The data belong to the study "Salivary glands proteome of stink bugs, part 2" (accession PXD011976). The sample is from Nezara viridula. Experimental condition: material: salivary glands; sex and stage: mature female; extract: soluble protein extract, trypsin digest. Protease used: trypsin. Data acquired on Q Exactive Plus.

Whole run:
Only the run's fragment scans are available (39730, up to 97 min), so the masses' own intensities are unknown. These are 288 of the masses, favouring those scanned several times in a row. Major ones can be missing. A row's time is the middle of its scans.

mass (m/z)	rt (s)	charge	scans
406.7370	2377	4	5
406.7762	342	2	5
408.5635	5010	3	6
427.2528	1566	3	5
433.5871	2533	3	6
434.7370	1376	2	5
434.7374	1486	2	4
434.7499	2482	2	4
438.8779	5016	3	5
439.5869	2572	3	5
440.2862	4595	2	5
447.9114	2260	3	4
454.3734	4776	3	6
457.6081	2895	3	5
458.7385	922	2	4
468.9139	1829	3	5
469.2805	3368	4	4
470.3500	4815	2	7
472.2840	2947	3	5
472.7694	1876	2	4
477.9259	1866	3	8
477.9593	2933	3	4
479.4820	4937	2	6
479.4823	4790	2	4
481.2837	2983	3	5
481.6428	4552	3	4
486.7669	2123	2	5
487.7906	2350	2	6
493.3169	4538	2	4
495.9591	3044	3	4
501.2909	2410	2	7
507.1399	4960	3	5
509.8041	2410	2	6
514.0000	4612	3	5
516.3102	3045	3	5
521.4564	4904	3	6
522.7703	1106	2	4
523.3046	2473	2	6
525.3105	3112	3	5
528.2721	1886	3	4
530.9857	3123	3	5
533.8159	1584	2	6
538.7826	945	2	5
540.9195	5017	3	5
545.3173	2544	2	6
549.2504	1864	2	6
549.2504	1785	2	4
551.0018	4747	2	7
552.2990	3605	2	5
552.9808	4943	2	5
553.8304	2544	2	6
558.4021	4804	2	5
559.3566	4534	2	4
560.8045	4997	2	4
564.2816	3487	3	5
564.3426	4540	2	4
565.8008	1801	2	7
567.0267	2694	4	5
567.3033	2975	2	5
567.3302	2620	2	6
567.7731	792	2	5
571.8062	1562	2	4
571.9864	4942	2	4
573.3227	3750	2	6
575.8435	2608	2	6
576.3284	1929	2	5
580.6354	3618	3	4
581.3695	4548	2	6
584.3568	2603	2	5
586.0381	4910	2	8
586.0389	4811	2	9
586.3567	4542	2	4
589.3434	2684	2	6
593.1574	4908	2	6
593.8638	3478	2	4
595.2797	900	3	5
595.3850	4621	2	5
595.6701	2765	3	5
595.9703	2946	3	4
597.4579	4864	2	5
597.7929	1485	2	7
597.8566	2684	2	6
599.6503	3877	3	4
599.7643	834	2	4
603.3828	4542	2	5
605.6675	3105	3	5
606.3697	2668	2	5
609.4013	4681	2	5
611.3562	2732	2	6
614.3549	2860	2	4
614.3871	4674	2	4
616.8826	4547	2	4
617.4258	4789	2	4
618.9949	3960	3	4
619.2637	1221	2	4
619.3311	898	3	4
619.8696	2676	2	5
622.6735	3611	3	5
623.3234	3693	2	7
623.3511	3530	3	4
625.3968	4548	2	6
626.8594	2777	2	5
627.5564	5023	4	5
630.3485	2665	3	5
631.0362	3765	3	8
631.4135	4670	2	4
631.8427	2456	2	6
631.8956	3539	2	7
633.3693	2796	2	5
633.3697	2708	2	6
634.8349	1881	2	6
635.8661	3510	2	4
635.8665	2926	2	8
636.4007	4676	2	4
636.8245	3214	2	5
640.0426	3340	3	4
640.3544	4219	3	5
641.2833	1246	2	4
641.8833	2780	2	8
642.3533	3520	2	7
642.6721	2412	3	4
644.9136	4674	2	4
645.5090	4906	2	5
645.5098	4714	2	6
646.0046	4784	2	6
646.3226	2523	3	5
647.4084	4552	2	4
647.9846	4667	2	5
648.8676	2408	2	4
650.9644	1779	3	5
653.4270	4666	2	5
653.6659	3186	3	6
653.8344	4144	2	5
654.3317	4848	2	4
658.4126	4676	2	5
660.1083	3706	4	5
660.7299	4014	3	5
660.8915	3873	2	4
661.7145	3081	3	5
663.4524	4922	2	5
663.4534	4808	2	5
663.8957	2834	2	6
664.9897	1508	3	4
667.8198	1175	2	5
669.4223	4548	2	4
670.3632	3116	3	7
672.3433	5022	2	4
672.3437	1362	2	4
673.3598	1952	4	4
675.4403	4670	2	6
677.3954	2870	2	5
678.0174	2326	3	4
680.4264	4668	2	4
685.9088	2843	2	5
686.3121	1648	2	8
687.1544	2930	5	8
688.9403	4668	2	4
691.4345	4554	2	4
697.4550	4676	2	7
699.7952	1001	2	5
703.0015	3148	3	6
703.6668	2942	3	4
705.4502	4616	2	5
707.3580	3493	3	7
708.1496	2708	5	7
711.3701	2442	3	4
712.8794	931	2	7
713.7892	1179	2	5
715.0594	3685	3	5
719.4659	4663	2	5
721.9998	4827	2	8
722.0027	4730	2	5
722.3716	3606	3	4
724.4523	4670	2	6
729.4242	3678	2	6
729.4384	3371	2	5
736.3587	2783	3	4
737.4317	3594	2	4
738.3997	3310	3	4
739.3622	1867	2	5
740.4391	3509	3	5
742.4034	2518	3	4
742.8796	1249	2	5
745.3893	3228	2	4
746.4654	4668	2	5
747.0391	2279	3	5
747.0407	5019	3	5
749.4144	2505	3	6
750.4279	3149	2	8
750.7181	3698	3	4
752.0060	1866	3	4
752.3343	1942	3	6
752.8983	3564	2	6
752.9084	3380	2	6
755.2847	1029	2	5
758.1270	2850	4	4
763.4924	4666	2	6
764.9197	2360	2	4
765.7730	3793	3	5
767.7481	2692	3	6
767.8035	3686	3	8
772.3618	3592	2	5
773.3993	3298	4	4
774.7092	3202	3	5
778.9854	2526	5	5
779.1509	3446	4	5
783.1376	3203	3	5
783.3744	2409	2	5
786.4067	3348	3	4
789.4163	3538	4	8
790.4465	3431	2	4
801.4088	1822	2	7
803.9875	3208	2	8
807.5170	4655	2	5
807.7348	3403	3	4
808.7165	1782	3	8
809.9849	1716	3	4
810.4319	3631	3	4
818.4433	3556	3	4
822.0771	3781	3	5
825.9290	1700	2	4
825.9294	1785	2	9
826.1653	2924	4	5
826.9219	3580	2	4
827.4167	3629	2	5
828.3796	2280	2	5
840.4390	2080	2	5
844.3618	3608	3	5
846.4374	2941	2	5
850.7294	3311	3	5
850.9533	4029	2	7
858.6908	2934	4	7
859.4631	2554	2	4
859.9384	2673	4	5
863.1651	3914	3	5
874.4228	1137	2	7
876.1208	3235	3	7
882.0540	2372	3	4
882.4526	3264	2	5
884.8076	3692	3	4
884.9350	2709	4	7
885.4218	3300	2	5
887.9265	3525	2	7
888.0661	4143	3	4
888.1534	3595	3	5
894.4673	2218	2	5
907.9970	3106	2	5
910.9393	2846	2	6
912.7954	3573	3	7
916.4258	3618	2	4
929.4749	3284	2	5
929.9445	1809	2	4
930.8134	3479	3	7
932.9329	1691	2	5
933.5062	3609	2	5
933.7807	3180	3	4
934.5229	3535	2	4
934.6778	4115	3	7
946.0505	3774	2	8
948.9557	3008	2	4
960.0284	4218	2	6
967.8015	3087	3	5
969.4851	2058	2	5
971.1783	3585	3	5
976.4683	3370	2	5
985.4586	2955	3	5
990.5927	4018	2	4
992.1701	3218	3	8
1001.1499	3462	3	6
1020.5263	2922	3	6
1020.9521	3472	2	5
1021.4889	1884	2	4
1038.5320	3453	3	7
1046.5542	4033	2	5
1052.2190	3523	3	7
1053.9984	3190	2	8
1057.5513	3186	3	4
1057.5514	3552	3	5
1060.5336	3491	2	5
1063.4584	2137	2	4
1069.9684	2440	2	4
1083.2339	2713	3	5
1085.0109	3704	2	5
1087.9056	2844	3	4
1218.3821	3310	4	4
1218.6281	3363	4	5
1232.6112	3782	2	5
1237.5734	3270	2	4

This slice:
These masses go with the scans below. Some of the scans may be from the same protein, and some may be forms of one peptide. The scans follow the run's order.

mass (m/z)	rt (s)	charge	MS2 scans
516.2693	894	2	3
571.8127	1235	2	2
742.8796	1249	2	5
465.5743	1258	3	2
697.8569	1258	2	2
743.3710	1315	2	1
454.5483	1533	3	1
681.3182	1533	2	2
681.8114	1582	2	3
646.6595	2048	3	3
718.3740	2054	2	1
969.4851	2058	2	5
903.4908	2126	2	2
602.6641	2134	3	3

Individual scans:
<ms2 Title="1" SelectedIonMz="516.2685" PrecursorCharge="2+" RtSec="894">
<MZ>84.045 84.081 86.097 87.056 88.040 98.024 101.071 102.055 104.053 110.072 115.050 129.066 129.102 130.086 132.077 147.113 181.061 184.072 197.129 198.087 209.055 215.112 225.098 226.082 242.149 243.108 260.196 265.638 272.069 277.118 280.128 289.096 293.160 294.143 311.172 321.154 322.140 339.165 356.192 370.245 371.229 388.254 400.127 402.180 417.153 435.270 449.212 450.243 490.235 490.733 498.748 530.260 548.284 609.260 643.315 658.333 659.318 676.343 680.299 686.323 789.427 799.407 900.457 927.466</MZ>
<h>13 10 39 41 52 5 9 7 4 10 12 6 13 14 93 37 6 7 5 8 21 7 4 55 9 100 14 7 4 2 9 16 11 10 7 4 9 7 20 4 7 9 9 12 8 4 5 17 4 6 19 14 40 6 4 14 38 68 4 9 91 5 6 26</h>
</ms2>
Fragment assignments:
* 147.113 = y1 +K
* 260.196 = y2 +I
* 388.254 = y3 +Q
* 548.284 = y4 +C[+57.0215]
* 676.343 = y5 +Q
* 789.427 = y6 +I
* 243.108 = b2 +NQ
* 356.192 = b3 +I
* 129.102 = y1-H2O
* 130.086 = y1-NH3
* 370.245 = y3-H2O
* 371.229 = y3-NH3
* 659.318 = y5-NH3
* 900.457 = y7-NH3
* 225.098 = b2-H2O
* 226.082 = b2-NH3
* 339.165 = b3-NH3
* 87.056 = a1
* 215.112 = a2
* 242.149 = internal QI
* 289.096 = internal QC[+57.0215]
* 402.180 = internal IQC[+57.0215]
* 417.153 = internal QC[+57.0215]Q
* 84.045 = immonium Q-NH3
* 84.081 = immonium K-NH3
* 86.097 = immonium L/I
* 101.071 = immonium Q
Sequences that fit: {"NQIQC[+57.0215]QIK": 0.99}
Protein: a variant or close relative of Cystatin domain-containing protein (NEZAVI_LOCUS14760, A0A9P0HSA7)

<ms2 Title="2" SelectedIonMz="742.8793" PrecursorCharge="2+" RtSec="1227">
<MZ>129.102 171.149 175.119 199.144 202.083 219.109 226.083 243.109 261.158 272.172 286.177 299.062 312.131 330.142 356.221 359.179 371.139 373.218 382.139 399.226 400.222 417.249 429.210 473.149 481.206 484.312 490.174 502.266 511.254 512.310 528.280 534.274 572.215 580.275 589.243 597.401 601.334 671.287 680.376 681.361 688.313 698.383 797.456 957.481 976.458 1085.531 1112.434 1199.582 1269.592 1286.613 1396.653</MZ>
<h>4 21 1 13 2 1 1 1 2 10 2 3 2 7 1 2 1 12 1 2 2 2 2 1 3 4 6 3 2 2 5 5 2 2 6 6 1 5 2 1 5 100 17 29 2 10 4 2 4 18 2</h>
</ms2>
Fragment assignments:
* 175.119 = y1 +R
* 272.172 = y2 +P
* 373.218 = y3 +T
* 502.266 = y4 +E
* 601.334 = y5 +V
* 698.383 = y6 +P
* 797.456 = y7 +V
* 399.226 = y7²⁺
* 957.481 = y8 +C[+57.0215]
* 1085.531 = y9 +Q
* 1199.582 = y10 +N
* 1286.613 = y11 +S
* 199.144 = b2 +VV
* 286.177 = b3 +S
* 400.222 = b4 +N
* 528.280 = b5 +Q
* 688.313 = b6 +C[+57.0215]
* 680.376 = y6-H2O
* 681.361 = y6-NH3
* 534.274 = y9-H2O²⁺
* 1269.592 = y11-NH3
* 511.254 = b5-NH3
* 671.287 = b6-NH3
* 171.149 = a2
* 202.083 = internal SN
* 243.109 = internal NQ
* 312.131 = internal SNQ-H2O
* 330.142 = internal SNQ
* 429.210 = internal VSNQ
* 490.174 = internal SNQC[+57.0215]
Sequences that fit: {"VVSNQC[+57.0215]VPVETPR": 0.99}
Protein: Cystatin domain-containing protein (NEZAVI_LOCUS14760, A0A9P0HSA7)

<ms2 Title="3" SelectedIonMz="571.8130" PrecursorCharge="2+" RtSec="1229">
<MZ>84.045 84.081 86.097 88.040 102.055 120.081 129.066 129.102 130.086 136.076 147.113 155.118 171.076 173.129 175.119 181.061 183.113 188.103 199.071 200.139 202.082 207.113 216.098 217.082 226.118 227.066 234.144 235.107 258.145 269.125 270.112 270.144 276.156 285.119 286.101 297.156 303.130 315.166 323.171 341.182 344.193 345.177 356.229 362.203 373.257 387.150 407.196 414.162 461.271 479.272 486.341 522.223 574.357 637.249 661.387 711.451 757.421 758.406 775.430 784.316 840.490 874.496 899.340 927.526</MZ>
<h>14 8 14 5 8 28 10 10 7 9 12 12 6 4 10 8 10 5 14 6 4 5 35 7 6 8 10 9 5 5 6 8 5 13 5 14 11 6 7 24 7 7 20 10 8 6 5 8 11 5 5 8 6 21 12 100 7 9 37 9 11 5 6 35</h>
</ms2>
Fragment assignments:
* 175.119 = y1 +R
* 373.257 = y3 +VV
* 486.341 = y4 +I
* 711.451 = y6 +PQ
* 356.229 = y6²⁺
* 840.490 = y7 +E
* 927.526 = y8 +S
* 216.098 = b2 +TN
* 303.130 = b3 +S
* 199.071 = b2-NH3
* 285.119 = b3-H2O
* 286.101 = b3-NH3
* 414.162 = b4-H2O
* 188.103 = a2
* 84.045 = immonium E-H2O
* 86.097 = immonium L/I
* 102.055 = immonium E
Sequences that fit: {"TNSEPQIVVR": 0.99}
Protein: a variant or close relative of Cystatin domain-containing protein (NEZAVI_LOCUS14760, A0A9P0HSA7)

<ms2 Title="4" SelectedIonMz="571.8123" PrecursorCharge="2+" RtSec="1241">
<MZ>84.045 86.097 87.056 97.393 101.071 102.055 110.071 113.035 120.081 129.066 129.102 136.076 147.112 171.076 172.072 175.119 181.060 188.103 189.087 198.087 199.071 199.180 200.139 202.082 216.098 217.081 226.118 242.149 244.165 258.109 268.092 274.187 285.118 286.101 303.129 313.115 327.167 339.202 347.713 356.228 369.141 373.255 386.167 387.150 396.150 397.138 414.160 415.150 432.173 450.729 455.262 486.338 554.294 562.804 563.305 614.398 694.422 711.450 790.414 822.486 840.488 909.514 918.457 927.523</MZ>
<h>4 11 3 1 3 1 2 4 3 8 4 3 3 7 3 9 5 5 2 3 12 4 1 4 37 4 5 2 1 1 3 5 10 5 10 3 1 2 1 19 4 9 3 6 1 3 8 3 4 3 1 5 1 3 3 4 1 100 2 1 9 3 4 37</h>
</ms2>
Same precursor as scan 3 and at about the same time. Shared peaks include scan 3's b3, y1, y3, y4, y6, y6²⁺, y7 and y8.
Fragment assignments:
* 175.119 = y1 +R
* 274.187 = y2 +V
* 373.255 = y3 +V
* 486.338 = y4 +I
* 614.398 = y5 +Q
* 711.450 = y6 +P
* 356.228 = y6²⁺
* 840.488 = y7 +E
* 927.523 = y8 +S
* 216.098 = b2 +TN
* 303.129 = b3 +S
* 432.173 = b4 +E
* 694.422 = y6-NH3
* 347.713 = y6-NH3²⁺
* 822.486 = y7-H2O
* 909.514 = y8-H2O
* 455.262 = y8-H2O²⁺
* 198.087 = b2-H2O
* 199.071 = b2-NH3
* 285.118 = b3-H2O
* 286.101 = b3-NH3
* 414.160 = b4-H2O
* 188.103 = a2
* 562.804 = p-H2O²⁺
* 189.087 = internal SE-CO
* 202.082 = internal NS
* 217.081 = internal SE
* 226.118 = internal PQ
* 242.149 = internal QI
* 339.202 = internal PQI
* 84.045 = immonium E-H2O
* 86.097 = immonium L/I
* 87.056 = immonium N
* 101.071 = immonium Q
* 102.055 = immonium E
* 563.305 = p-H2O²⁺ iso1
Sequences that fit: {"TNSEPQIVVR": 0.99}
Protein: a variant or close relative of Cystatin domain-containing protein (NEZAVI_LOCUS14760, A0A9P0HSA7)

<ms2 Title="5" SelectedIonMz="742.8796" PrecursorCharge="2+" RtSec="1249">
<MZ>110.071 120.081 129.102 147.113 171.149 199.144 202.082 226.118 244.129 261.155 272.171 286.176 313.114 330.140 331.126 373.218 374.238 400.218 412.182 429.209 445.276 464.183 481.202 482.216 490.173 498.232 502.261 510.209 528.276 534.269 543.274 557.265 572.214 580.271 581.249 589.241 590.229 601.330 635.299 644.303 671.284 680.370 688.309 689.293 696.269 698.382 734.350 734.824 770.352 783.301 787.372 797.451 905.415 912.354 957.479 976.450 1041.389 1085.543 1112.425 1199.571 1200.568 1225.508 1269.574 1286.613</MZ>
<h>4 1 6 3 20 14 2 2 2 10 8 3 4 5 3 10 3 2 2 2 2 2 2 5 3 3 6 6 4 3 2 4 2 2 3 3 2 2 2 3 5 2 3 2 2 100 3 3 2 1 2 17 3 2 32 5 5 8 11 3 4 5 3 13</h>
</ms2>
Same precursor as scan 2 and at about the same time. Recurring here: that scan's y4, y5, y6, y7, y8, y9, y10 and y11.
Fragment assignments:
* 272.171 = y2 +PR
* 373.218 = y3 +T
* 502.261 = y4 +E
* 601.330 = y5 +V
* 698.382 = y6 +P
* 797.451 = y7 +V
* 957.479 = y8 +C[+57.0215]
* 1085.543 = y9 +Q
* 543.274 = y9²⁺
* 1199.571 = y10 +N
* 1286.613 = y11 +S
* 199.144 = b2 +VV
* 286.176 = b3 +S
* 400.218 = b4 +N
* 528.276 = b5 +Q
* 688.309 = b6 +C[+57.0215]
* 787.372 = b7 +V
* 680.370 = y6-H2O
* 534.269 = y9-H2O²⁺
* 635.299 = y11-NH3²⁺
* 671.284 = b6-NH3
* 770.352 = b7-NH3
* 171.149 = a2
* 202.082 = internal SN
* 330.140 = internal SNQ
* 429.209 = internal VSNQ
* 490.173 = internal SNQC[+57.0215]
Sequences that fit: {"VVSNQC[+57.0215]VPVETPR": 0.99}
Protein: Cystatin domain-containing protein (NEZAVI_LOCUS14760, A0A9P0HSA7)

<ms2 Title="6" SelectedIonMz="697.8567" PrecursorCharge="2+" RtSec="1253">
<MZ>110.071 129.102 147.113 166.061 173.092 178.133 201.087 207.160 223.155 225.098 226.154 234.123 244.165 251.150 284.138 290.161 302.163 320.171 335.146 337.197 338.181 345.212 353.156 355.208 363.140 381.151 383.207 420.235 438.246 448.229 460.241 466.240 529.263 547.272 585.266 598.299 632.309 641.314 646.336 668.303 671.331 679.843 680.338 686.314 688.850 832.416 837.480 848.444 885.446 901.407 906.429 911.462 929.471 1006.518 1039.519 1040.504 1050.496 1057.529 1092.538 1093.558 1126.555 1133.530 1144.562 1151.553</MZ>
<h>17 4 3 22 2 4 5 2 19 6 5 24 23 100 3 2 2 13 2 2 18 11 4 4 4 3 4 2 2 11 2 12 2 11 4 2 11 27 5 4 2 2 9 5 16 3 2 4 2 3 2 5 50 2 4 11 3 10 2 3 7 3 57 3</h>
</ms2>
Fragment assignments:
* 147.113 = y1 +K
* 244.165 = y2 +P
* 345.212 = y3 +T
* 460.241 = y4 +D
* 547.272 = y5 +S
* 646.336 = y6 +V
* 832.416 = y7 +W
* 929.471 = y8 +P
* 1057.529 = y9 +Q
* 529.263 = y9²⁺
* 1144.562 = y10 +S
* 641.314 = y11²⁺ +H
* 251.150 = b2 +LH
* 338.181 = b3 +S
* 466.240 = b4 +Q
* 848.444 = b7 +PWV
* 1050.496 = b9 +SD
* 1151.553 = b10 +T
* 129.102 = y1-H2O
* 226.154 = y2-H2O
* 911.462 = y8-H2O
* 1039.519 = y9-H2O
* 1040.504 = y9-NH3
* 1126.555 = y10-H2O
* 632.309 = y11-H2O²⁺
* 320.171 = b3-H2O
* 448.229 = b4-H2O
* 1133.530 = b10-H2O
* 223.155 = a2
* 438.246 = a4
* 688.850 = p-H2O²⁺
* 225.098 = internal HS
* 284.138 = internal PW
* 335.146 = internal HSQ-H2O
* 353.156 = internal HSQ
* 383.207 = internal PWV
* 585.266 = internal PWVSD
* 686.314 = internal PWVSDT
* 110.071 = immonium H
Sequences that fit: {"LHSQPWVSDTPK": 0.99}
Protein: Cystatin domain-containing protein (NEZAVI_LOCUS14760, A0A9P0HSA7)

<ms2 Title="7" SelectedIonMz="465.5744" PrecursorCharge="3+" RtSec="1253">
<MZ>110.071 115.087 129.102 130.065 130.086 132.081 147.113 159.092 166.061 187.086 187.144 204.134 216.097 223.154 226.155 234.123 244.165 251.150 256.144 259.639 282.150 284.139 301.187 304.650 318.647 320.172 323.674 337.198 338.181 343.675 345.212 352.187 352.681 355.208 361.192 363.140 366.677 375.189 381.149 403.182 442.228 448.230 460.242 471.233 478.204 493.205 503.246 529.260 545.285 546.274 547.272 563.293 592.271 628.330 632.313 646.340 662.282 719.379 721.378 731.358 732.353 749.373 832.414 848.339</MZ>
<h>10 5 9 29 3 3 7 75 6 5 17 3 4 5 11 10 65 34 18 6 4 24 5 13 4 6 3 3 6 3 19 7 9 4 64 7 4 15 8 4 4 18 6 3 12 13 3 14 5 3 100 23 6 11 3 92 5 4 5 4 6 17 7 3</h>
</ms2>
Same neutral mass as scan 6, at another charge and at about the same time. Shared peaks include scan 6's b3, y1, y2, y3, y4, y5, y6 and y7.
Fragment assignments:
* 147.113 = y1 +K
* 244.165 = y2 +P
* 345.212 = y3 +T
* 460.242 = y4 +D
* 547.272 = y5 +S
* 646.340 = y6 +V
* 323.674 = y6²⁺
* 832.414 = y7 +W
* 251.150 = b2 +LH
* 338.181 = b3 +S
* 563.293 = b5 +QP
* 282.150 = b5²⁺
* 749.373 = b6 +W
* 375.189 = b6²⁺
* 129.102 = y1-H2O
* 130.086 = y1-NH3
* 226.155 = y2-H2O
* 442.228 = y4-H2O
* 628.330 = y6-H2O
* 632.313 = y11-H2O²⁺
* 320.172 = b3-H2O
* 448.230 = b4-H2O
* 545.285 = b5-H2O
* 731.358 = b6-H2O
* 366.677 = b6-NH3²⁺
* 223.154 = a2
* 721.378 = a6
* 216.097 = internal SQ
* 256.144 = internal PW-CO
* 284.139 = internal PW
* 403.182 = internal VSDT
* 110.071 = immonium H
* 159.092 = immonium W
Sequences that fit: {"LHSQPWVSDTPK": 0.99}
Protein: Cystatin domain-containing protein (NEZAVI_LOCUS14760, A0A9P0HSA7)

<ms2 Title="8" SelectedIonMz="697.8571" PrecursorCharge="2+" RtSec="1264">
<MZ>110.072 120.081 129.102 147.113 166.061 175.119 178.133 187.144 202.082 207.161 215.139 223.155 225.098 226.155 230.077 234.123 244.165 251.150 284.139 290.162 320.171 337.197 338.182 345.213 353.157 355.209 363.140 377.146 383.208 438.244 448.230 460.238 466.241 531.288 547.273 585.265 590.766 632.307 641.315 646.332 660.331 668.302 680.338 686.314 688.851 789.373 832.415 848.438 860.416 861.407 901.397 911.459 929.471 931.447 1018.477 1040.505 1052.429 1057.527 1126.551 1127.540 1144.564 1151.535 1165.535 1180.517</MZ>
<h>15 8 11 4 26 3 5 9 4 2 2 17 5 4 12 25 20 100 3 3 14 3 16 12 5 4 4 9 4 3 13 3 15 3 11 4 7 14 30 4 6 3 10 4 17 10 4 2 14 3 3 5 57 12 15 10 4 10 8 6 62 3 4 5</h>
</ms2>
The same precursor as scan 6 and at about the same time. The peaks in common include scan 6's y4, y5, y6, y7, y8, y9, y10 and y11²⁺.
Fragment assignments:
* 147.113 = y1 +K
* 244.165 = y2 +P
* 345.213 = y3 +T
* 460.238 = y4 +D
* 547.273 = y5 +S
* 646.332 = y6 +V
* 832.415 = y7 +W
* 929.471 = y8 +P
* 1057.527 = y9 +Q
* 1144.564 = y10 +S
* 641.315 = y11²⁺ +H
* 251.150 = b2 +LH
* 338.182 = b3 +S
* 466.241 = b4 +Q
* 848.438 = b7 +PWV
* 1151.535 = b10 +SDT
* 129.102 = y1-H2O
* 226.155 = y2-H2O
* 911.459 = y8-H2O
* 1040.505 = y9-NH3
* 1126.551 = y10-H2O
* 1127.540 = y10-NH3
* 632.307 = y11-H2O²⁺
* 320.171 = b3-H2O
* 448.230 = b4-H2O
* 223.155 = a2
* 438.244 = a4
* 688.851 = p-H2O²⁺
* 225.098 = internal HS
* 284.139 = internal PW
* 353.157 = internal HSQ
* 383.208 = internal PWV
* 585.265 = internal PWVSD
* 686.314 = internal PWVSDT
* 110.072 = immonium H
Sequences that fit: {"LHSQPWVSDTPK": 0.99}
Protein: Cystatin domain-containing protein (NEZAVI_LOCUS14760, A0A9P0HSA7)

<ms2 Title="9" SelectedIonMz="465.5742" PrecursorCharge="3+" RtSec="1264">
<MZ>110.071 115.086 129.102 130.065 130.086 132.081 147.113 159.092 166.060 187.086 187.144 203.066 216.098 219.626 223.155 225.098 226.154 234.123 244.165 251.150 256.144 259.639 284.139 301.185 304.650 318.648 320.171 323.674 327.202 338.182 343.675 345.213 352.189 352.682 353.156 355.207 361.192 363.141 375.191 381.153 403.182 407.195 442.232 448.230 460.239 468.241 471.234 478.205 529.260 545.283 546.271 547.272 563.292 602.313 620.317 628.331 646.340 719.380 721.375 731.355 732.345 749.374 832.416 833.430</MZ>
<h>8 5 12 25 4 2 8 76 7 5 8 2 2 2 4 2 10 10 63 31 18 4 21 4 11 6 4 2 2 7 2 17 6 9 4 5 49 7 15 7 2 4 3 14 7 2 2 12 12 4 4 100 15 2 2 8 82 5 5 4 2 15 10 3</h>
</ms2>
Same precursor as scan 7 and at about the same time. Shared peaks include that scan's y1, y2, y3, y4, y5, y6, y6²⁺ and y7.
Fragment assignments:
* 147.113 = y1 +K
* 244.165 = y2 +P
* 345.213 = y3 +T
* 460.239 = y4 +D
* 547.272 = y5 +S
* 646.340 = y6 +V
* 323.674 = y6²⁺
* 832.416 = y7 +W
* 251.150 = b2 +LH
* 338.182 = b3 +S
* 563.292 = b5 +QP
* 749.374 = b6 +W
* 375.191 = b6²⁺
* 468.241 = b8²⁺ +VS
* 129.102 = y1-H2O
* 130.086 = y1-NH3
* 226.154 = y2-H2O
* 327.202 = y3-H2O
* 442.232 = y4-H2O
* 628.331 = y6-H2O
* 320.171 = b3-H2O
* 448.230 = b4-H2O
* 545.283 = b5-H2O
* 546.271 = b5-NH3
* 731.355 = b6-H2O
* 732.345 = b6-NH3
* 223.155 = a2
* 721.375 = a6
* 203.066 = internal SD
* 216.098 = internal SQ
* 225.098 = internal HS
* 256.144 = internal PW-CO
* 284.139 = internal PW
* 353.156 = internal HSQ
* 403.182 = internal VSDT
* 110.071 = immonium H
* 159.092 = immonium W
Sequences that fit: {"LHSQPWVSDTPK": 0.99}
Protein: Cystatin domain-containing protein (NEZAVI_LOCUS14760, A0A9P0HSA7)

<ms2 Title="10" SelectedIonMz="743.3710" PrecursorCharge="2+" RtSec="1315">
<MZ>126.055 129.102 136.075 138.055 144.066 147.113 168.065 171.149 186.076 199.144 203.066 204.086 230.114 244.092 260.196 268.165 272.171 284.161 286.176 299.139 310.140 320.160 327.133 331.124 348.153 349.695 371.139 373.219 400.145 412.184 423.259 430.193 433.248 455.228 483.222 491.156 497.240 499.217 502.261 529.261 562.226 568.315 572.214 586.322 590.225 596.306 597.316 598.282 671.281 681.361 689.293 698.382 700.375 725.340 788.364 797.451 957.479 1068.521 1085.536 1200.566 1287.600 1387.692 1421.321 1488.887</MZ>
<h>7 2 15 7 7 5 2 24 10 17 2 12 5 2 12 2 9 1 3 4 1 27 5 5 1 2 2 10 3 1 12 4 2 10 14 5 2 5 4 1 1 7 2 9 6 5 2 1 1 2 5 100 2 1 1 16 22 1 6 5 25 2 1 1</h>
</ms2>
Relative to scan 5, this peptide measures about 0.98 Da heavier. Shared peaks include scan 5's b3, y2, y3, y4, y6, y7, y8 and y9. Shifted by that mass: that scan's b5 to 529.261, b6 to 689.293, b7 to 788.364, y10 to 1200.566, y11 to 1287.600.
Fragment assignments:
* 272.171 = y2 +PR
* 373.219 = y3 +T
* 502.261 = y4 +E
* 698.382 = y6 +PV
* 349.695 = y6²⁺
* 797.451 = y7 +V
* 957.479 = y8 +C[+57.0215]
* 1085.536 = y9 +Q
* 1200.566 = y10 +N[+0.9840]
* 1287.600 = y11 +S
* 199.144 = b2 +VV
* 286.176 = b3 +S
* 529.261 = b5 +N[+0.9840]Q
* 689.293 = b6 +C[+57.0215]
* 788.364 = b7 +V
* 681.361 = y6-NH3
* 1068.521 = y9-NH3
* 268.165 = b3-H2O
* 671.281 = b6-H2O
* 171.149 = a2
* 203.066 = internal SN[+0.9840]
* 244.092 = internal N[+0.9840]Q
* 331.124 = internal SN[+0.9840]Q
* 430.193 = internal VSN[+0.9840]Q
* 491.156 = internal SN[+0.9840]QC[+57.0215]
Sequences that fit: {"VVSN[+0.9840]QC[+57.0215]VPVETPR": 0.99}
Protein: Cystatin domain-containing protein (NEZAVI_LOCUS14760, A0A9P0HSA7)

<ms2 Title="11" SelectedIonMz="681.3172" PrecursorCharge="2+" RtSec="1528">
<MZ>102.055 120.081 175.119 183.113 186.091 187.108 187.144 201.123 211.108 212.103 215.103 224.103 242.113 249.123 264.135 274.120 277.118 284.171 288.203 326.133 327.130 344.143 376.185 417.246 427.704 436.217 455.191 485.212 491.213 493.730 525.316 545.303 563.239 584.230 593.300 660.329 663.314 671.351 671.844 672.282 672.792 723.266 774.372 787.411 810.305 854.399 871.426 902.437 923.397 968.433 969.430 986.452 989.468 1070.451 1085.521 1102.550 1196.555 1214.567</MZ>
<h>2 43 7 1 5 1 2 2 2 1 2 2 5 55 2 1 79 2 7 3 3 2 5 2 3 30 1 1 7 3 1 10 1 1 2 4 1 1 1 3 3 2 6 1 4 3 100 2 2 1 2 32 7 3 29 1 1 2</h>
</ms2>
Fragment assignments:
* 175.119 = y1 +R
* 288.203 = y2 +I
* 417.246 = y3 +E
* 545.303 = y4 +Q
* 660.329 = y5 +D
* 774.372 = y6 +N
* 871.426 = y7 +P
* 436.217 = y7²⁺
* 986.452 = y8 +D
* 493.730 = y8²⁺
* 1085.521 = y9 +V
* 1214.567 = y10 +E
* 277.118 = b2 +FE
* 376.185 = b3 +V
* 491.213 = b4 +D
* 854.399 = y7-NH3
* 427.704 = y7-NH3²⁺
* 968.433 = y8-H2O
* 969.430 = y8-NH3
* 485.212 = y8-NH3²⁺
* 1196.555 = y10-H2O
* 249.123 = a2
* 187.108 = internal VD-CO
* 212.103 = internal PN
* 215.103 = internal VD
* 326.133 = internal EVD-H2O
* 327.130 = internal DPN
* 344.143 = internal EVD
* 455.191 = internal PNDQ
* 584.230 = internal PNDQE
* 102.055 = immonium E
* 120.081 = immonium F
Sequences that fit: {"FEVDPNDQEIR": 0.99}
Protein: Cystatin domain-containing protein (NEZAVI_LOCUS14760, A0A9P0HSA7)

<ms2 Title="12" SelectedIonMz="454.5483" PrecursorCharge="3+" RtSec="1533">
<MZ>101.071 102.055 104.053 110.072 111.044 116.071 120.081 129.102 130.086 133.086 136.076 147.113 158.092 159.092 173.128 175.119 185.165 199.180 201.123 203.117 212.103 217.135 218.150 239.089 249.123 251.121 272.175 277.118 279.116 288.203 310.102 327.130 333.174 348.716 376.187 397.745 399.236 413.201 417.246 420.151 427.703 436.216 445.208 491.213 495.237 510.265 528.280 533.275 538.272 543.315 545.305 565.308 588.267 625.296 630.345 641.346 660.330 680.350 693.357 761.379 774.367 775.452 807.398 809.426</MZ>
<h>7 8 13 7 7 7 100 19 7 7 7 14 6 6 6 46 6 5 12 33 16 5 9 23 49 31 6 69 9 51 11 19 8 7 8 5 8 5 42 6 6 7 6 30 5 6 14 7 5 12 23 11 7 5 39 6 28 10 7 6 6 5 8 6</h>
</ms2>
The same neutral mass as scan 11, at another charge and at about the same time. Shared peaks include that scan's b4, y1, y2, y3, y4, y5, y6 and y7²⁺.
Fragment assignments:
* 175.119 = y1 +R
* 288.203 = y2 +I
* 417.246 = y3 +E
* 545.305 = y4 +Q
* 660.330 = y5 +D
* 774.367 = y6 +N
* 436.216 = y7²⁺ +P
* 277.118 = b2 +FE
* 376.187 = b3 +V
* 491.213 = b4 +D
* 588.267 = b5 +P
* 158.092 = y1-NH3
* 399.236 = y3-H2O
* 528.280 = y4-NH3
* 427.703 = y7-NH3²⁺
* 249.123 = a2
* 212.103 = internal PN
* 327.130 = internal DPN
* 101.071 = immonium Q
* 102.055 = immonium E
* 120.081 = immonium F
Sequences that fit: {"FEVDPNDQEIR": 0.99}
Protein: Cystatin domain-containing protein (NEZAVI_LOCUS14760, A0A9P0HSA7)

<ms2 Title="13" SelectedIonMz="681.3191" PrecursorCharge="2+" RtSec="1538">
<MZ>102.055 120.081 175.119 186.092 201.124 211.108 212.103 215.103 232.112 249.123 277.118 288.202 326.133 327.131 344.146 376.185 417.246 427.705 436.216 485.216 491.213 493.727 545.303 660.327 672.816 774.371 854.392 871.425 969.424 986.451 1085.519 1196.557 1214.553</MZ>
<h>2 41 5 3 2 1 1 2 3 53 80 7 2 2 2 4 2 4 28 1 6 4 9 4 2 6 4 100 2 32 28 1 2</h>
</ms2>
The same neutral mass as scan 12, in a different charge state and at about the same time. Shared peaks include that scan's b4, y1, y2, y3, y4, y5, y6 and y7²⁺.
Fragment assignments:
* 175.119 = y1 +R
* 288.202 = y2 +I
* 417.246 = y3 +E
* 545.303 = y4 +Q
* 660.327 = y5 +D
* 774.371 = y6 +N
* 871.425 = y7 +P
* 436.216 = y7²⁺
* 986.451 = y8 +D
* 493.727 = y8²⁺
* 1085.519 = y9 +V
* 1214.553 = y10 +E
* 277.118 = b2 +FE
* 376.185 = b3 +V
* 491.213 = b4 +D
* 854.392 = y7-NH3
* 427.705 = y7-NH3²⁺
* 969.424 = y8-NH3
* 485.216 = y8-NH3²⁺
* 1196.557 = y10-H2O
* 249.123 = a2
* 212.103 = internal PN
* 215.103 = internal VD
* 326.133 = internal EVD-H2O
* 327.131 = internal DPN
* 344.146 = internal EVD
* 102.055 = immonium E
* 120.081 = immonium F
Sequences that fit: {"FEVDPNDQEIR": 0.99}
Protein: Cystatin domain-containing protein (NEZAVI_LOCUS14760, A0A9P0HSA7)

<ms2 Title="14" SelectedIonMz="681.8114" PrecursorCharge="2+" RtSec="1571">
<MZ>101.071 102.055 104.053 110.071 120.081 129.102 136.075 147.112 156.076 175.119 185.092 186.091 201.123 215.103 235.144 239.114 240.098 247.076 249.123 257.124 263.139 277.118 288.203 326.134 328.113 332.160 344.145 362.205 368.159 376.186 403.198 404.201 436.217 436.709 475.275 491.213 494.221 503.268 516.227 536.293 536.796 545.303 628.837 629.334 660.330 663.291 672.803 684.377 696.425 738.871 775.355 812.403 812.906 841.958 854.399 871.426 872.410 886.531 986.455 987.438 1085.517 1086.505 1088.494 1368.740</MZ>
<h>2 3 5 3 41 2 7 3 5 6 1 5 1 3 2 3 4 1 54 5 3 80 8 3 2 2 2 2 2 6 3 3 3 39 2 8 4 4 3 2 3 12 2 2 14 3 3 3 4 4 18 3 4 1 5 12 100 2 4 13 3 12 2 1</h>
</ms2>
Against scan 13, this peptide measures about 0.98 Da heavier. The peaks in common include scan 13's b2, b3, b4, y1, y2, y4 and y5. Moved by the same mass, divided by the ion's charge: that scan's y6 to 775.355, y7 to 872.410, y7²⁺ to 436.709, y8 to 987.438, y8²⁺ to 494.221.
Fragment assignments:
* 175.119 = y1 +R
* 288.203 = y2 +I
* 545.303 = y4 +QE
* 660.330 = y5 +D
* 775.355 = y6 +N[+0.9840]
* 872.410 = y7 +P
* 436.709 = y7²⁺
* 987.438 = y8 +D
* 494.221 = y8²⁺
* 1086.505 = y9 +V
* 277.118 = b2 +FE
* 376.186 = b3 +V
* 491.213 = b4 +D
* 854.399 = y7-H2O
* 249.123 = a2
* 672.803 = p-H2O²⁺
* 215.103 = internal VD
* 326.134 = internal EVD-H2O
* 328.113 = internal DPN[+0.9840]
* 344.145 = internal EVD
* 101.071 = immonium Q
* 102.055 = immonium E
* 120.081 = immonium F
Sequences that fit: {"FEVDPN[+0.9840]DQEIR": 0.99}
Protein: Cystatin domain-containing protein (NEZAVI_LOCUS14760, A0A9P0HSA7)

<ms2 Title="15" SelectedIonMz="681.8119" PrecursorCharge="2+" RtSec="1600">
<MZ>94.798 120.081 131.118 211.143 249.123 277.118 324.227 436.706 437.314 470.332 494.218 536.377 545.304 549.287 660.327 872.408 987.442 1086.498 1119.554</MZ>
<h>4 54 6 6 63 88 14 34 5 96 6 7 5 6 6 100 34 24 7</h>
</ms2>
The same precursor as scan 14 and at about the same time. Shared peaks include scan 14's b2, y4, y5, y7, y7²⁺, y8, y8²⁺ and y9.
Fragment assignments:
* 545.304 = y4
* 660.327 = y5 +D
* 872.408 = y7 +PN[+0.9840]
* 436.706 = y7²⁺
* 987.442 = y8 +D
* 494.218 = y8²⁺
* 1086.498 = y9 +V
* 277.118 = b2 +FE
* 249.123 = a2
* 120.081 = immonium F
Sequences that fit: {"FEVDPN[+0.9840]DQEIR": 0.95}
Protein: Cystatin domain-containing protein (NEZAVI_LOCUS14760, A0A9P0HSA7)

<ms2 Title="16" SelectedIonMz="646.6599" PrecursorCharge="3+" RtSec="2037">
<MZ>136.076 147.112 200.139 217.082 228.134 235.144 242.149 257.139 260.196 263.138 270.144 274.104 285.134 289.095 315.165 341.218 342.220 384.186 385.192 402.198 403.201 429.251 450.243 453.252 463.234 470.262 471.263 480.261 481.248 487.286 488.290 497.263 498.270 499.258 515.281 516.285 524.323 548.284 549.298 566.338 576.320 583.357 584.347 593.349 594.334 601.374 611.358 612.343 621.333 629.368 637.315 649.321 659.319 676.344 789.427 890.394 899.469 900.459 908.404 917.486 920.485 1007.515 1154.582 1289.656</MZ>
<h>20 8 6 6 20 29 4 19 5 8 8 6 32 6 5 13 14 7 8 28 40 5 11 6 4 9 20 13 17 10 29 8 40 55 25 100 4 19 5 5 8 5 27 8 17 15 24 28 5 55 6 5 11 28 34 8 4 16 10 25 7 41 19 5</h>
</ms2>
Fragment assignments:
* 147.112 = y1 +K
* 260.196 = y2 +I
* 548.284 = y4 +C[+57.0215]Q
* 676.344 = y5 +Q
* 789.427 = y6 +I
* 917.486 = y7 +Q
* 1289.656 = y11
* 263.138 = b2 +YV
* 649.321 = b6
* 908.404 = b9 +DSG
* 659.319 = y5-NH3
* 900.459 = y7-NH3
* 890.394 = b9-H2O
* 235.144 = a2
* 274.104 = internal SEG
* 136.076 = immonium Y
Sequences that fit: {"YVSEGIDSGIQIQC[+57.0215]QIK": 0.99}
Protein: Cystatin domain-containing protein (NEZAVI_LOCUS14760, A0A9P0HSA7)

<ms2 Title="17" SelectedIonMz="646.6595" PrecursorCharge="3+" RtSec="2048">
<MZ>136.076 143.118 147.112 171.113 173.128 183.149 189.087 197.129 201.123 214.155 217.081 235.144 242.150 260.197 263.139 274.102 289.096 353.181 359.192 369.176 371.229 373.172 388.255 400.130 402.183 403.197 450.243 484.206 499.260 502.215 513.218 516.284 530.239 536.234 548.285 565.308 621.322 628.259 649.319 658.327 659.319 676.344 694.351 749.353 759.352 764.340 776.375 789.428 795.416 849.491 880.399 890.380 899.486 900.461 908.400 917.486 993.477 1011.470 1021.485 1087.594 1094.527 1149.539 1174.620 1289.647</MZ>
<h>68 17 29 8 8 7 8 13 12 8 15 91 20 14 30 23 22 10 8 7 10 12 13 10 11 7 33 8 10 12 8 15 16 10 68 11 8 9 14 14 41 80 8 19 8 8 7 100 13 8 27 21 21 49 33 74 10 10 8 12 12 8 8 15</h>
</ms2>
The same precursor as scan 16 and at about the same time. Recurring here: that scan's b9, y1, y2, y4, y5, y6, y7 and y11.
Fragment assignments:
* 147.112 = y1 +K
* 260.197 = y2 +I
* 388.255 = y3 +Q
* 548.285 = y4 +C[+57.0215]
* 676.344 = y5 +Q
* 789.428 = y6 +I
* 917.486 = y7 +Q
* 1087.594 = y9 +GI
* 1174.620 = y10 +S
* 1289.647 = y11 +D
* 263.139 = b2 +YV
* 536.234 = b5 +SEG
* 649.319 = b6 +I
* 764.340 = b7 +D
* 908.400 = b9 +SG
* 1021.485 = b10 +I
* 1149.539 = b11 +Q
* 371.229 = y3-NH3
* 659.319 = y5-NH3
* 900.461 = y7-NH3
* 890.380 = b9-H2O
* 235.144 = a2
* 621.322 = a6
* 880.399 = a9
* 143.118 = internal GI-CO
* 171.113 = internal GI
* 189.087 = internal SE-CO
* 214.155 = internal IQ-CO
* 217.081 = internal SE
* 242.150 = internal IQ
* 274.102 = internal SEG
* 289.096 = internal QC[+57.0215]
* 373.172 = internal VSEG
* 402.183 = internal IQC[+57.0215]
* 530.239 = internal QIQC[+57.0215]
* 136.076 = immonium Y
Sequences that fit: {"YVSEGIDSGIQIQC[+57.0215]QIK": 0.99}
Protein: Cystatin domain-containing protein (NEZAVI_LOCUS14760, A0A9P0HSA7)

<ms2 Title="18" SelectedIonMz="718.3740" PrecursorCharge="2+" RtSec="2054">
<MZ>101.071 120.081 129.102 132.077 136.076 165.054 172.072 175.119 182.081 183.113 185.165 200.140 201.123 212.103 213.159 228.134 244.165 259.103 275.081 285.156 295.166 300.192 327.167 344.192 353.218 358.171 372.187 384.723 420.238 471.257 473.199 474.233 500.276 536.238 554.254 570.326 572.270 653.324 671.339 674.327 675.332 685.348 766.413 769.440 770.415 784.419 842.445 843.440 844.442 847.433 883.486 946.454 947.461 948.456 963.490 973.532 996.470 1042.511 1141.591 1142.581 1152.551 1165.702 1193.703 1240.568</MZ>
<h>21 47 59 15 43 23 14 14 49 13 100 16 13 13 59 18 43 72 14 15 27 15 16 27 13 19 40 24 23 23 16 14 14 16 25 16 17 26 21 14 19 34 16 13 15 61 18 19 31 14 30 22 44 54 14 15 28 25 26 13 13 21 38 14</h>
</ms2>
Fragment assignments:
* 182.081 = y1 +Y
* 295.166 = y2 +I
* 213.159 = b2 +VI
* 300.192 = b3 +S
* 500.276 = b5 +AE
* 685.348 = b7 +GQ
* 784.419 = b8 +V
* 883.486 = b9 +V
* 1141.591 = b12 +SGN
* 536.238 = y5-NH3
* 353.218 = b4-H2O
* 766.413 = b8-H2O
* 185.165 = a2
* 259.103 = internal SGN
* 285.156 = internal GQV
* 358.171 = internal VSGN
* 372.187 = internal SGNI
* 101.071 = immonium Q
* 136.076 = immonium Y
Sequences that fit: {"VISAEGQVVSGNIY": 0.99}
Protein: Cystatin domain-containing protein (NEZAVI_LOCUS14760, A0A9P0HSA7)

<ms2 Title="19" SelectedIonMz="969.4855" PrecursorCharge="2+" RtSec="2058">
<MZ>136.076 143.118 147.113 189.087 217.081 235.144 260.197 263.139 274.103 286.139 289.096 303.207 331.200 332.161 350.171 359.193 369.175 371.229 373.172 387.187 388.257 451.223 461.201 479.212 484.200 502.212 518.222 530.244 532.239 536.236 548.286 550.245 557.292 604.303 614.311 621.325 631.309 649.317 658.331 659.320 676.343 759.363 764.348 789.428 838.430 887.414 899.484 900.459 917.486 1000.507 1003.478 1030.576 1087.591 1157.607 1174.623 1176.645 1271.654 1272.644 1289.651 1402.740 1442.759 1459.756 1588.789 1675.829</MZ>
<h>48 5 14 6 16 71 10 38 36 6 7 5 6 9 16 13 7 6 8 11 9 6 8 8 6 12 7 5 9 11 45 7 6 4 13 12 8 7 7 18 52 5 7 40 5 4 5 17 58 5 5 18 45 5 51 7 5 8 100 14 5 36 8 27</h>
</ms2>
The same neutral mass as scan 17, in a different charge state and at about the same time. Recurring here: that scan's y3, y4, y5, y6, y7, y9, y10 and y11.
Fragment assignments:
* 147.113 = y1 +K
* 260.197 = y2 +I
* 388.257 = y3 +Q
* 548.286 = y4 +C[+57.0215]
* 676.343 = y5 +Q
* 789.428 = y6 +I
* 917.486 = y7 +Q
* 1030.576 = y8 +I
* 1087.591 = y9 +G
* 1174.623 = y10 +S
* 1289.651 = y11 +D
* 1402.740 = y12 +I
* 1459.756 = y13 +G
* 1588.789 = y14 +E
* 1675.829 = y15 +S
* 263.139 = b2 +YV
* 350.171 = b3 +S
* 479.212 = b4 +E
* 536.236 = b5 +G
* 649.317 = b6 +I
* 764.348 = b7 +D
* 371.229 = y3-NH3
* 659.320 = y5-NH3
* 900.459 = y7-NH3
* 1157.607 = y10-NH3
* 332.161 = b3-H2O
* 461.201 = b4-H2O
* 518.222 = b5-H2O
* 631.309 = b6-H2O
* 1003.478 = b10-H2O
* 235.144 = a2
* 621.325 = a6
* 189.087 = internal SE-CO
* 217.081 = internal SE
* 274.103 = internal SEG
* 286.139 = internal GID
* 289.096 = internal QC[+57.0215]
* 373.172 = internal VSEG
* 387.187 = internal SEGI
* 136.076 = immonium Y
Sequences that fit: {"YVSEGIDSGIQIQC[+57.0215]QIK": 0.99}
Protein: Cystatin domain-containing protein (NEZAVI_LOCUS14760, A0A9P0HSA7)

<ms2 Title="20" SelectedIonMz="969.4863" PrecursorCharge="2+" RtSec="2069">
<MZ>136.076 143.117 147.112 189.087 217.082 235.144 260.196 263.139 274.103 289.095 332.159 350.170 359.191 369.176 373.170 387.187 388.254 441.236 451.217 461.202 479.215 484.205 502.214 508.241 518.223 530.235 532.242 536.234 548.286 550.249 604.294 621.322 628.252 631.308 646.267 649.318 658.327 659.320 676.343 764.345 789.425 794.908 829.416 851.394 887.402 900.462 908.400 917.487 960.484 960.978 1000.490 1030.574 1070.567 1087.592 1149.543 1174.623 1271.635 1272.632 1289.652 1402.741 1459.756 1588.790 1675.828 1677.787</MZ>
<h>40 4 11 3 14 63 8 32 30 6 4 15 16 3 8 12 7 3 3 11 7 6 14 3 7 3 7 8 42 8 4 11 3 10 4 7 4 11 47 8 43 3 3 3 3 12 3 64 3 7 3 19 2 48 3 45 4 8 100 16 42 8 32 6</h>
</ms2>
The same neutral mass as scan 16, at another charge. Recurring here: scan 16's b9, y1, y2, y4, y5, y6, y7 and y11.
Fragment assignments:
* 147.112 = y1 +K
* 260.196 = y2 +I
* 388.254 = y3 +Q
* 548.286 = y4 +C[+57.0215]
* 676.343 = y5 +Q
* 789.425 = y6 +I
* 917.487 = y7 +Q
* 1030.574 = y8 +I
* 1087.592 = y9 +G
* 1174.623 = y10 +S
* 1289.652 = y11 +D
* 1402.741 = y12 +I
* 1459.756 = y13 +G
* 1588.790 = y14 +E
* 794.908 = y14²⁺
* 1675.828 = y15 +S
* 263.139 = b2 +YV
* 350.170 = b3 +S
* 479.215 = b4 +E
* 536.234 = b5 +G
* 649.318 = b6 +I
* 764.345 = b7 +D
* 908.400 = b9 +SG
* 1149.543 = b11 +IQ
* 659.320 = y5-NH3
* 900.462 = y7-NH3
* 1070.567 = y9-NH3
* 1271.635 = y11-H2O
* 1272.632 = y11-NH3
* 829.416 = y15-H2O²⁺
* 332.159 = b3-H2O
* 461.202 = b4-H2O
* 518.223 = b5-H2O
* 631.308 = b6-H2O
* 235.144 = a2
* 451.217 = a4
* 508.241 = a5
* 621.322 = a6
* 960.484 = p-H2O²⁺
* 960.978 = p-NH3²⁺
* 189.087 = internal SE-CO
* 217.082 = internal SE
* 274.103 = internal SEG
* 289.095 = internal QC[+57.0215]
* 373.170 = internal VSEG
* 387.187 = internal SEGI
* 530.235 = internal QIQC[+57.0215]
* 136.076 = immonium Y
Sequences that fit: {"YVSEGIDSGIQIQC[+57.0215]QIK": 0.99}
Protein: Cystatin domain-containing protein (NEZAVI_LOCUS14760, A0A9P0HSA7)

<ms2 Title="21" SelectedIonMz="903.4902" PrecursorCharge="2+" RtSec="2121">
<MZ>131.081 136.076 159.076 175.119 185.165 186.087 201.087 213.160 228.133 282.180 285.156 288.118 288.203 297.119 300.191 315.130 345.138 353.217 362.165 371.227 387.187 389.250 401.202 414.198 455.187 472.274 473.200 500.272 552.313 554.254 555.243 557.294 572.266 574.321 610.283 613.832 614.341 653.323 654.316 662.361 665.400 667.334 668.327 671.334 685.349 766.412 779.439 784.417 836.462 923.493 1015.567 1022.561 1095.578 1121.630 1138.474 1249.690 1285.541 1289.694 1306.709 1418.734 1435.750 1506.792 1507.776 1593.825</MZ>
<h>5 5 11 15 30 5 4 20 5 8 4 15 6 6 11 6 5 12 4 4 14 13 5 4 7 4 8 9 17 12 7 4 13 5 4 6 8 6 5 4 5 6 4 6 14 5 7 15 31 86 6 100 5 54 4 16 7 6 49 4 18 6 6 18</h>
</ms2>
Against scan 18, the neutral mass is about 370.23 Da heavier. The peaks in common include that scan's b2, b3, b5, b7 and b8. Shifted by that mass: that scan's y1 to 552.313 (y4 here), y2 to 665.400 (y5 here).
Fragment assignments:
* 175.119 = y1 +R
* 288.203 = y2 +I
* 389.250 = y3 +T
* 552.313 = y4 +Y
* 665.400 = y5 +I
* 779.439 = y6 +N
* 836.462 = y7 +G
* 923.493 = y8 +S
* 1022.561 = y9 +V
* 1121.630 = y10 +V
* 1249.690 = y11 +Q
* 1306.709 = y12 +G
* 1435.750 = y13 +E
* 1506.792 = y14 +A
* 1593.825 = y15 +S
* 213.160 = b2 +VI
* 300.191 = b3 +S
* 371.227 = b4 +A
* 500.272 = b5 +E
* 557.294 = b6 +G
* 685.349 = b7 +Q
* 784.417 = b8 +V
* 1289.694 = y12-NH3
* 1418.734 = y13-NH3
* 282.180 = b3-H2O
* 353.217 = b4-H2O
* 667.334 = b7-H2O
* 668.327 = b7-NH3
* 766.412 = b8-H2O
* 185.165 = a2
* 472.274 = a5
* 131.081 = internal SA-CO
* 159.076 = internal SA
* 186.087 = internal GQ
* 201.087 = internal AE
* 228.133 = internal QV
* 285.156 = internal GQV
* 288.118 = internal SAE
* 297.119 = internal EGQ-H2O
* 315.130 = internal EGQ
* 345.138 = internal SAEG
* 401.202 = internal ISAE
* 414.198 = internal EGQV
* 136.076 = immonium Y
Sequences that fit: {"VISAEGQVVSGNIYTIR": 0.99}
Protein: Cystatin domain-containing protein (NEZAVI_LOCUS14760, A0A9P0HSA7)

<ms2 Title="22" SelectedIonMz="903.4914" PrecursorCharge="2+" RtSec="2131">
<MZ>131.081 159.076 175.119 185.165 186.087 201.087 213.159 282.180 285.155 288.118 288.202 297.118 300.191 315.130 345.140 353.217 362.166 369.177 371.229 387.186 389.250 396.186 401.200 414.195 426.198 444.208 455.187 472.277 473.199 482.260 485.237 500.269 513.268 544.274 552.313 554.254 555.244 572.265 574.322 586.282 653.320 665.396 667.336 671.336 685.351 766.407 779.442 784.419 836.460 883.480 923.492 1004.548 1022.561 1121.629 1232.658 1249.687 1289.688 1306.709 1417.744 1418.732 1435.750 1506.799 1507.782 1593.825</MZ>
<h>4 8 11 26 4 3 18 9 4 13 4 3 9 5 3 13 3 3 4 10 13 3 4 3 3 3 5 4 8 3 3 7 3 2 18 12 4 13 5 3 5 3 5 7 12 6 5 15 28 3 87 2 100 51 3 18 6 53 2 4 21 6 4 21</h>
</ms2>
The same precursor as scan 21 and at about the same time. Recurring here: scan 21's y8, y9, y10, y11, y12, y13, y14 and y15.
Fragment assignments:
* 175.119 = y1 +R
* 288.202 = y2 +I
* 389.250 = y3 +T
* 552.313 = y4 +Y
* 665.396 = y5 +I
* 779.442 = y6 +N
* 836.460 = y7 +G
* 923.492 = y8 +S
* 1022.561 = y9 +V
* 1121.629 = y10 +V
* 1249.687 = y11 +Q
* 1306.709 = y12 +G
* 1435.750 = y13 +E
* 1506.799 = y14 +A
* 1593.825 = y15 +S
* 213.159 = b2 +VI
* 300.191 = b3 +S
* 371.229 = b4 +A
* 500.269 = b5 +E
* 685.351 = b7 +GQ
* 784.419 = b8 +V
* 883.480 = b9 +V
* 1004.548 = y9-H2O
* 1232.658 = y11-NH3
* 1289.688 = y12-NH3
* 1418.732 = y13-NH3
* 282.180 = b3-H2O
* 353.217 = b4-H2O
* 482.260 = b5-H2O
* 667.336 = b7-H2O
* 766.407 = b8-H2O
* 185.165 = a2
* 472.277 = a5
* 131.081 = internal SA-CO
* 159.076 = internal SA
* 186.087 = internal GQ
* 201.087 = internal AE
* 285.155 = internal GQV
* 288.118 = internal SAE
* 297.118 = internal EGQ-H2O
* 315.130 = internal EGQ
* 345.140 = internal SAEG
* 401.200 = internal ISAE
* 414.195 = internal EGQV
Sequences that fit: {"VISAEGQVVSGNIYTIR": 0.99}
Protein: Cystatin domain-containing protein (NEZAVI_LOCUS14760, A0A9P0HSA7)

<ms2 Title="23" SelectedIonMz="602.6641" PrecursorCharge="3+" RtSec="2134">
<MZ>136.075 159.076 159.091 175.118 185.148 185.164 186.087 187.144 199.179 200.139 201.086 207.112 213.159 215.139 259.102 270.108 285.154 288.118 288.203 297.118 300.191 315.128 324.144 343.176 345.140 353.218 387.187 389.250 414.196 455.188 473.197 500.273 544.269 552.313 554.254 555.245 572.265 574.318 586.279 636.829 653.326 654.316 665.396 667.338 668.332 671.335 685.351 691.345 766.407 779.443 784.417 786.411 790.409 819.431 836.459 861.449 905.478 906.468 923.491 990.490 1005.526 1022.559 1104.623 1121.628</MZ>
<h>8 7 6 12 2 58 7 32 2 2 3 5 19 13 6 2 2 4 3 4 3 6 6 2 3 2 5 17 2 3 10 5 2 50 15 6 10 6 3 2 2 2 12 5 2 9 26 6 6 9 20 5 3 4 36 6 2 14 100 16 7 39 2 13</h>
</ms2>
The same neutral mass as scan 22, at another charge and at about the same time. Recurring here: scan 22's y3, y4, y5, y6, y7, y8, y9 and y10.
Fragment assignments:
* 175.118 = y1 +R
* 288.203 = y2 +I
* 389.250 = y3 +T
* 552.313 = y4 +Y
* 665.396 = y5 +I
* 779.443 = y6 +N
* 836.459 = y7 +G
* 923.491 = y8 +S
* 1022.559 = y9 +V
* 1121.628 = y10 +V
* 213.159 = b2 +VI
* 300.191 = b3 +S
* 500.273 = b5 +AE
* 685.351 = b7 +GQ
* 784.417 = b8 +V
* 819.431 = y7-NH3
* 905.478 = y8-H2O
* 906.468 = y8-NH3
* 1005.526 = y9-NH3
* 353.218 = b4-H2O
* 667.338 = b7-H2O
* 766.407 = b8-H2O
* 185.164 = a2
* 159.076 = internal SA
* 186.087 = internal GQ
* 187.144 = internal TI-CO
* 201.086 = internal AE
* 215.139 = internal TI
* 259.102 = internal SGN
* 270.108 = internal SAE-H2O
* 285.154 = internal GQV
* 288.118 = internal SAE
* 297.118 = internal EGQ-H2O
* 315.128 = internal EGQ
* 345.140 = internal SAEG
* 414.196 = internal EGQV
* 136.075 = immonium Y
Sequences that fit: {"VISAEGQVVSGNIYTIR": 0.99}
Protein: Cystatin domain-containing protein (NEZAVI_LOCUS14760, A0A9P0HSA7)

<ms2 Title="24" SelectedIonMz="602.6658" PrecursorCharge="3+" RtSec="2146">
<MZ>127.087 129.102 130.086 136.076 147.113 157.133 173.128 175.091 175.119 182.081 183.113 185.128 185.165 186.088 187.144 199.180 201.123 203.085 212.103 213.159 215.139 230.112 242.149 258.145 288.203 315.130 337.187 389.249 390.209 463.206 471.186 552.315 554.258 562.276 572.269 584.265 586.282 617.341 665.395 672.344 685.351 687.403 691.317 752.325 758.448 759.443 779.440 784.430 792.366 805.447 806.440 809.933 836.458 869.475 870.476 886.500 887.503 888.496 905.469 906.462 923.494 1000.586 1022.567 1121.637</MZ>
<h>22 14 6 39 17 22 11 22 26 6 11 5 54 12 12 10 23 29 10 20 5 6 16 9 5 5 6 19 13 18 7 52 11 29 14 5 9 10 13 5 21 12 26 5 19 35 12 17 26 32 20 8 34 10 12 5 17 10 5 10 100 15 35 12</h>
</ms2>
Same precursor as scan 23 and at about the same time. The peaks in common include that scan's y3, y4, y5, y6, y7, y8, y9 and y10.
Fragment assignments:
* 175.119 = y1 +R
* 288.203 = y2 +I
* 389.249 = y3 +T
* 552.315 = y4 +Y
* 665.395 = y5 +I
* 779.440 = y6 +N
* 836.458 = y7 +G
* 923.494 = y8 +S
* 1022.567 = y9 +V
* 1121.637 = y10 +V
* 213.159 = b2 +VI
* 685.351 = b7
* 784.430 = b8 +V
* 905.469 = y8-H2O
* 906.462 = y8-NH3
* 185.165 = a2
* 173.128 = internal IS-CO
* 183.113 = internal IS-H2O
* 186.088 = internal GQ
* 187.144 = internal TI-CO
* 201.123 = internal IS
* 215.139 = internal TI
* 315.130 = internal EGQ
* 136.076 = immonium Y
Sequences that fit: {"VISAEGQVVSGNIYTIR": 0.99}
Protein: Cystatin domain-containing protein (NEZAVI_LOCUS14760, A0A9P0HSA7)

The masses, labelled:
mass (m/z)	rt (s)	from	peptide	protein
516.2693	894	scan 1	NQIQC[+57.0215]QIK	a variant or close relative of Cystatin domain-containing protein (A0A9P0HSA7)
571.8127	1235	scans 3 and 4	TNSEPQIVVR	a variant or close relative of Cystatin domain-containing protein (A0A9P0HSA7)
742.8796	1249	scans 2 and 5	VVSNQC[+57.0215]VPVETPR	Cystatin domain-containing protein (A0A9P0HSA7)
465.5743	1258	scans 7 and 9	LHSQPWVSDTPK	Cystatin domain-containing protein (A0A9P0HSA7)
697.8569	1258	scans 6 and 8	LHSQPWVSDTPK	Cystatin domain-containing protein (A0A9P0HSA7)
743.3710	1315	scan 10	VVSN[+0.9840]QC[+57.0215]VPVETPR	Cystatin domain-containing protein (A0A9P0HSA7)
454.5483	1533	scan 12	FEVDPNDQEIR	Cystatin domain-containing protein (A0A9P0HSA7)
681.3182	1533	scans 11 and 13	FEVDPNDQEIR	Cystatin domain-containing protein (A0A9P0HSA7)
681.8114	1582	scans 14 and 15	FEVDPN[+0.9840]DQEIR	Cystatin domain-containing protein (A0A9P0HSA7)
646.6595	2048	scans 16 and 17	YVSEGIDSGIQIQC[+57.0215]QIK	Cystatin domain-containing protein (A0A9P0HSA7)
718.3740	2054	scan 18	VISAEGQVVSGNIY	Cystatin domain-containing protein (A0A9P0HSA7)
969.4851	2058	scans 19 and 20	YVSEGIDSGIQIQC[+57.0215]QIK	Cystatin domain-containing protein (A0A9P0HSA7)
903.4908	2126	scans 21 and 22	VISAEGQVVSGNIYTIR	Cystatin domain-containing protein (A0A9P0HSA7)
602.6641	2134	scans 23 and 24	VISAEGQVVSGNIYTIR	Cystatin domain-containing protein (A0A9P0HSA7)

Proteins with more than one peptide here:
- Scans 1, 2, 3, 4, 5, 6, 7, 8, 9, 10, 11, 12, 13, 14, 15, 16, 17, 18, 19, 20, 21, 22, 23 and 24: 8 peptides of Cystatin domain-containing protein (NEZAVI_LOCUS14760, A0A9P0HSA7) or of its close relatives.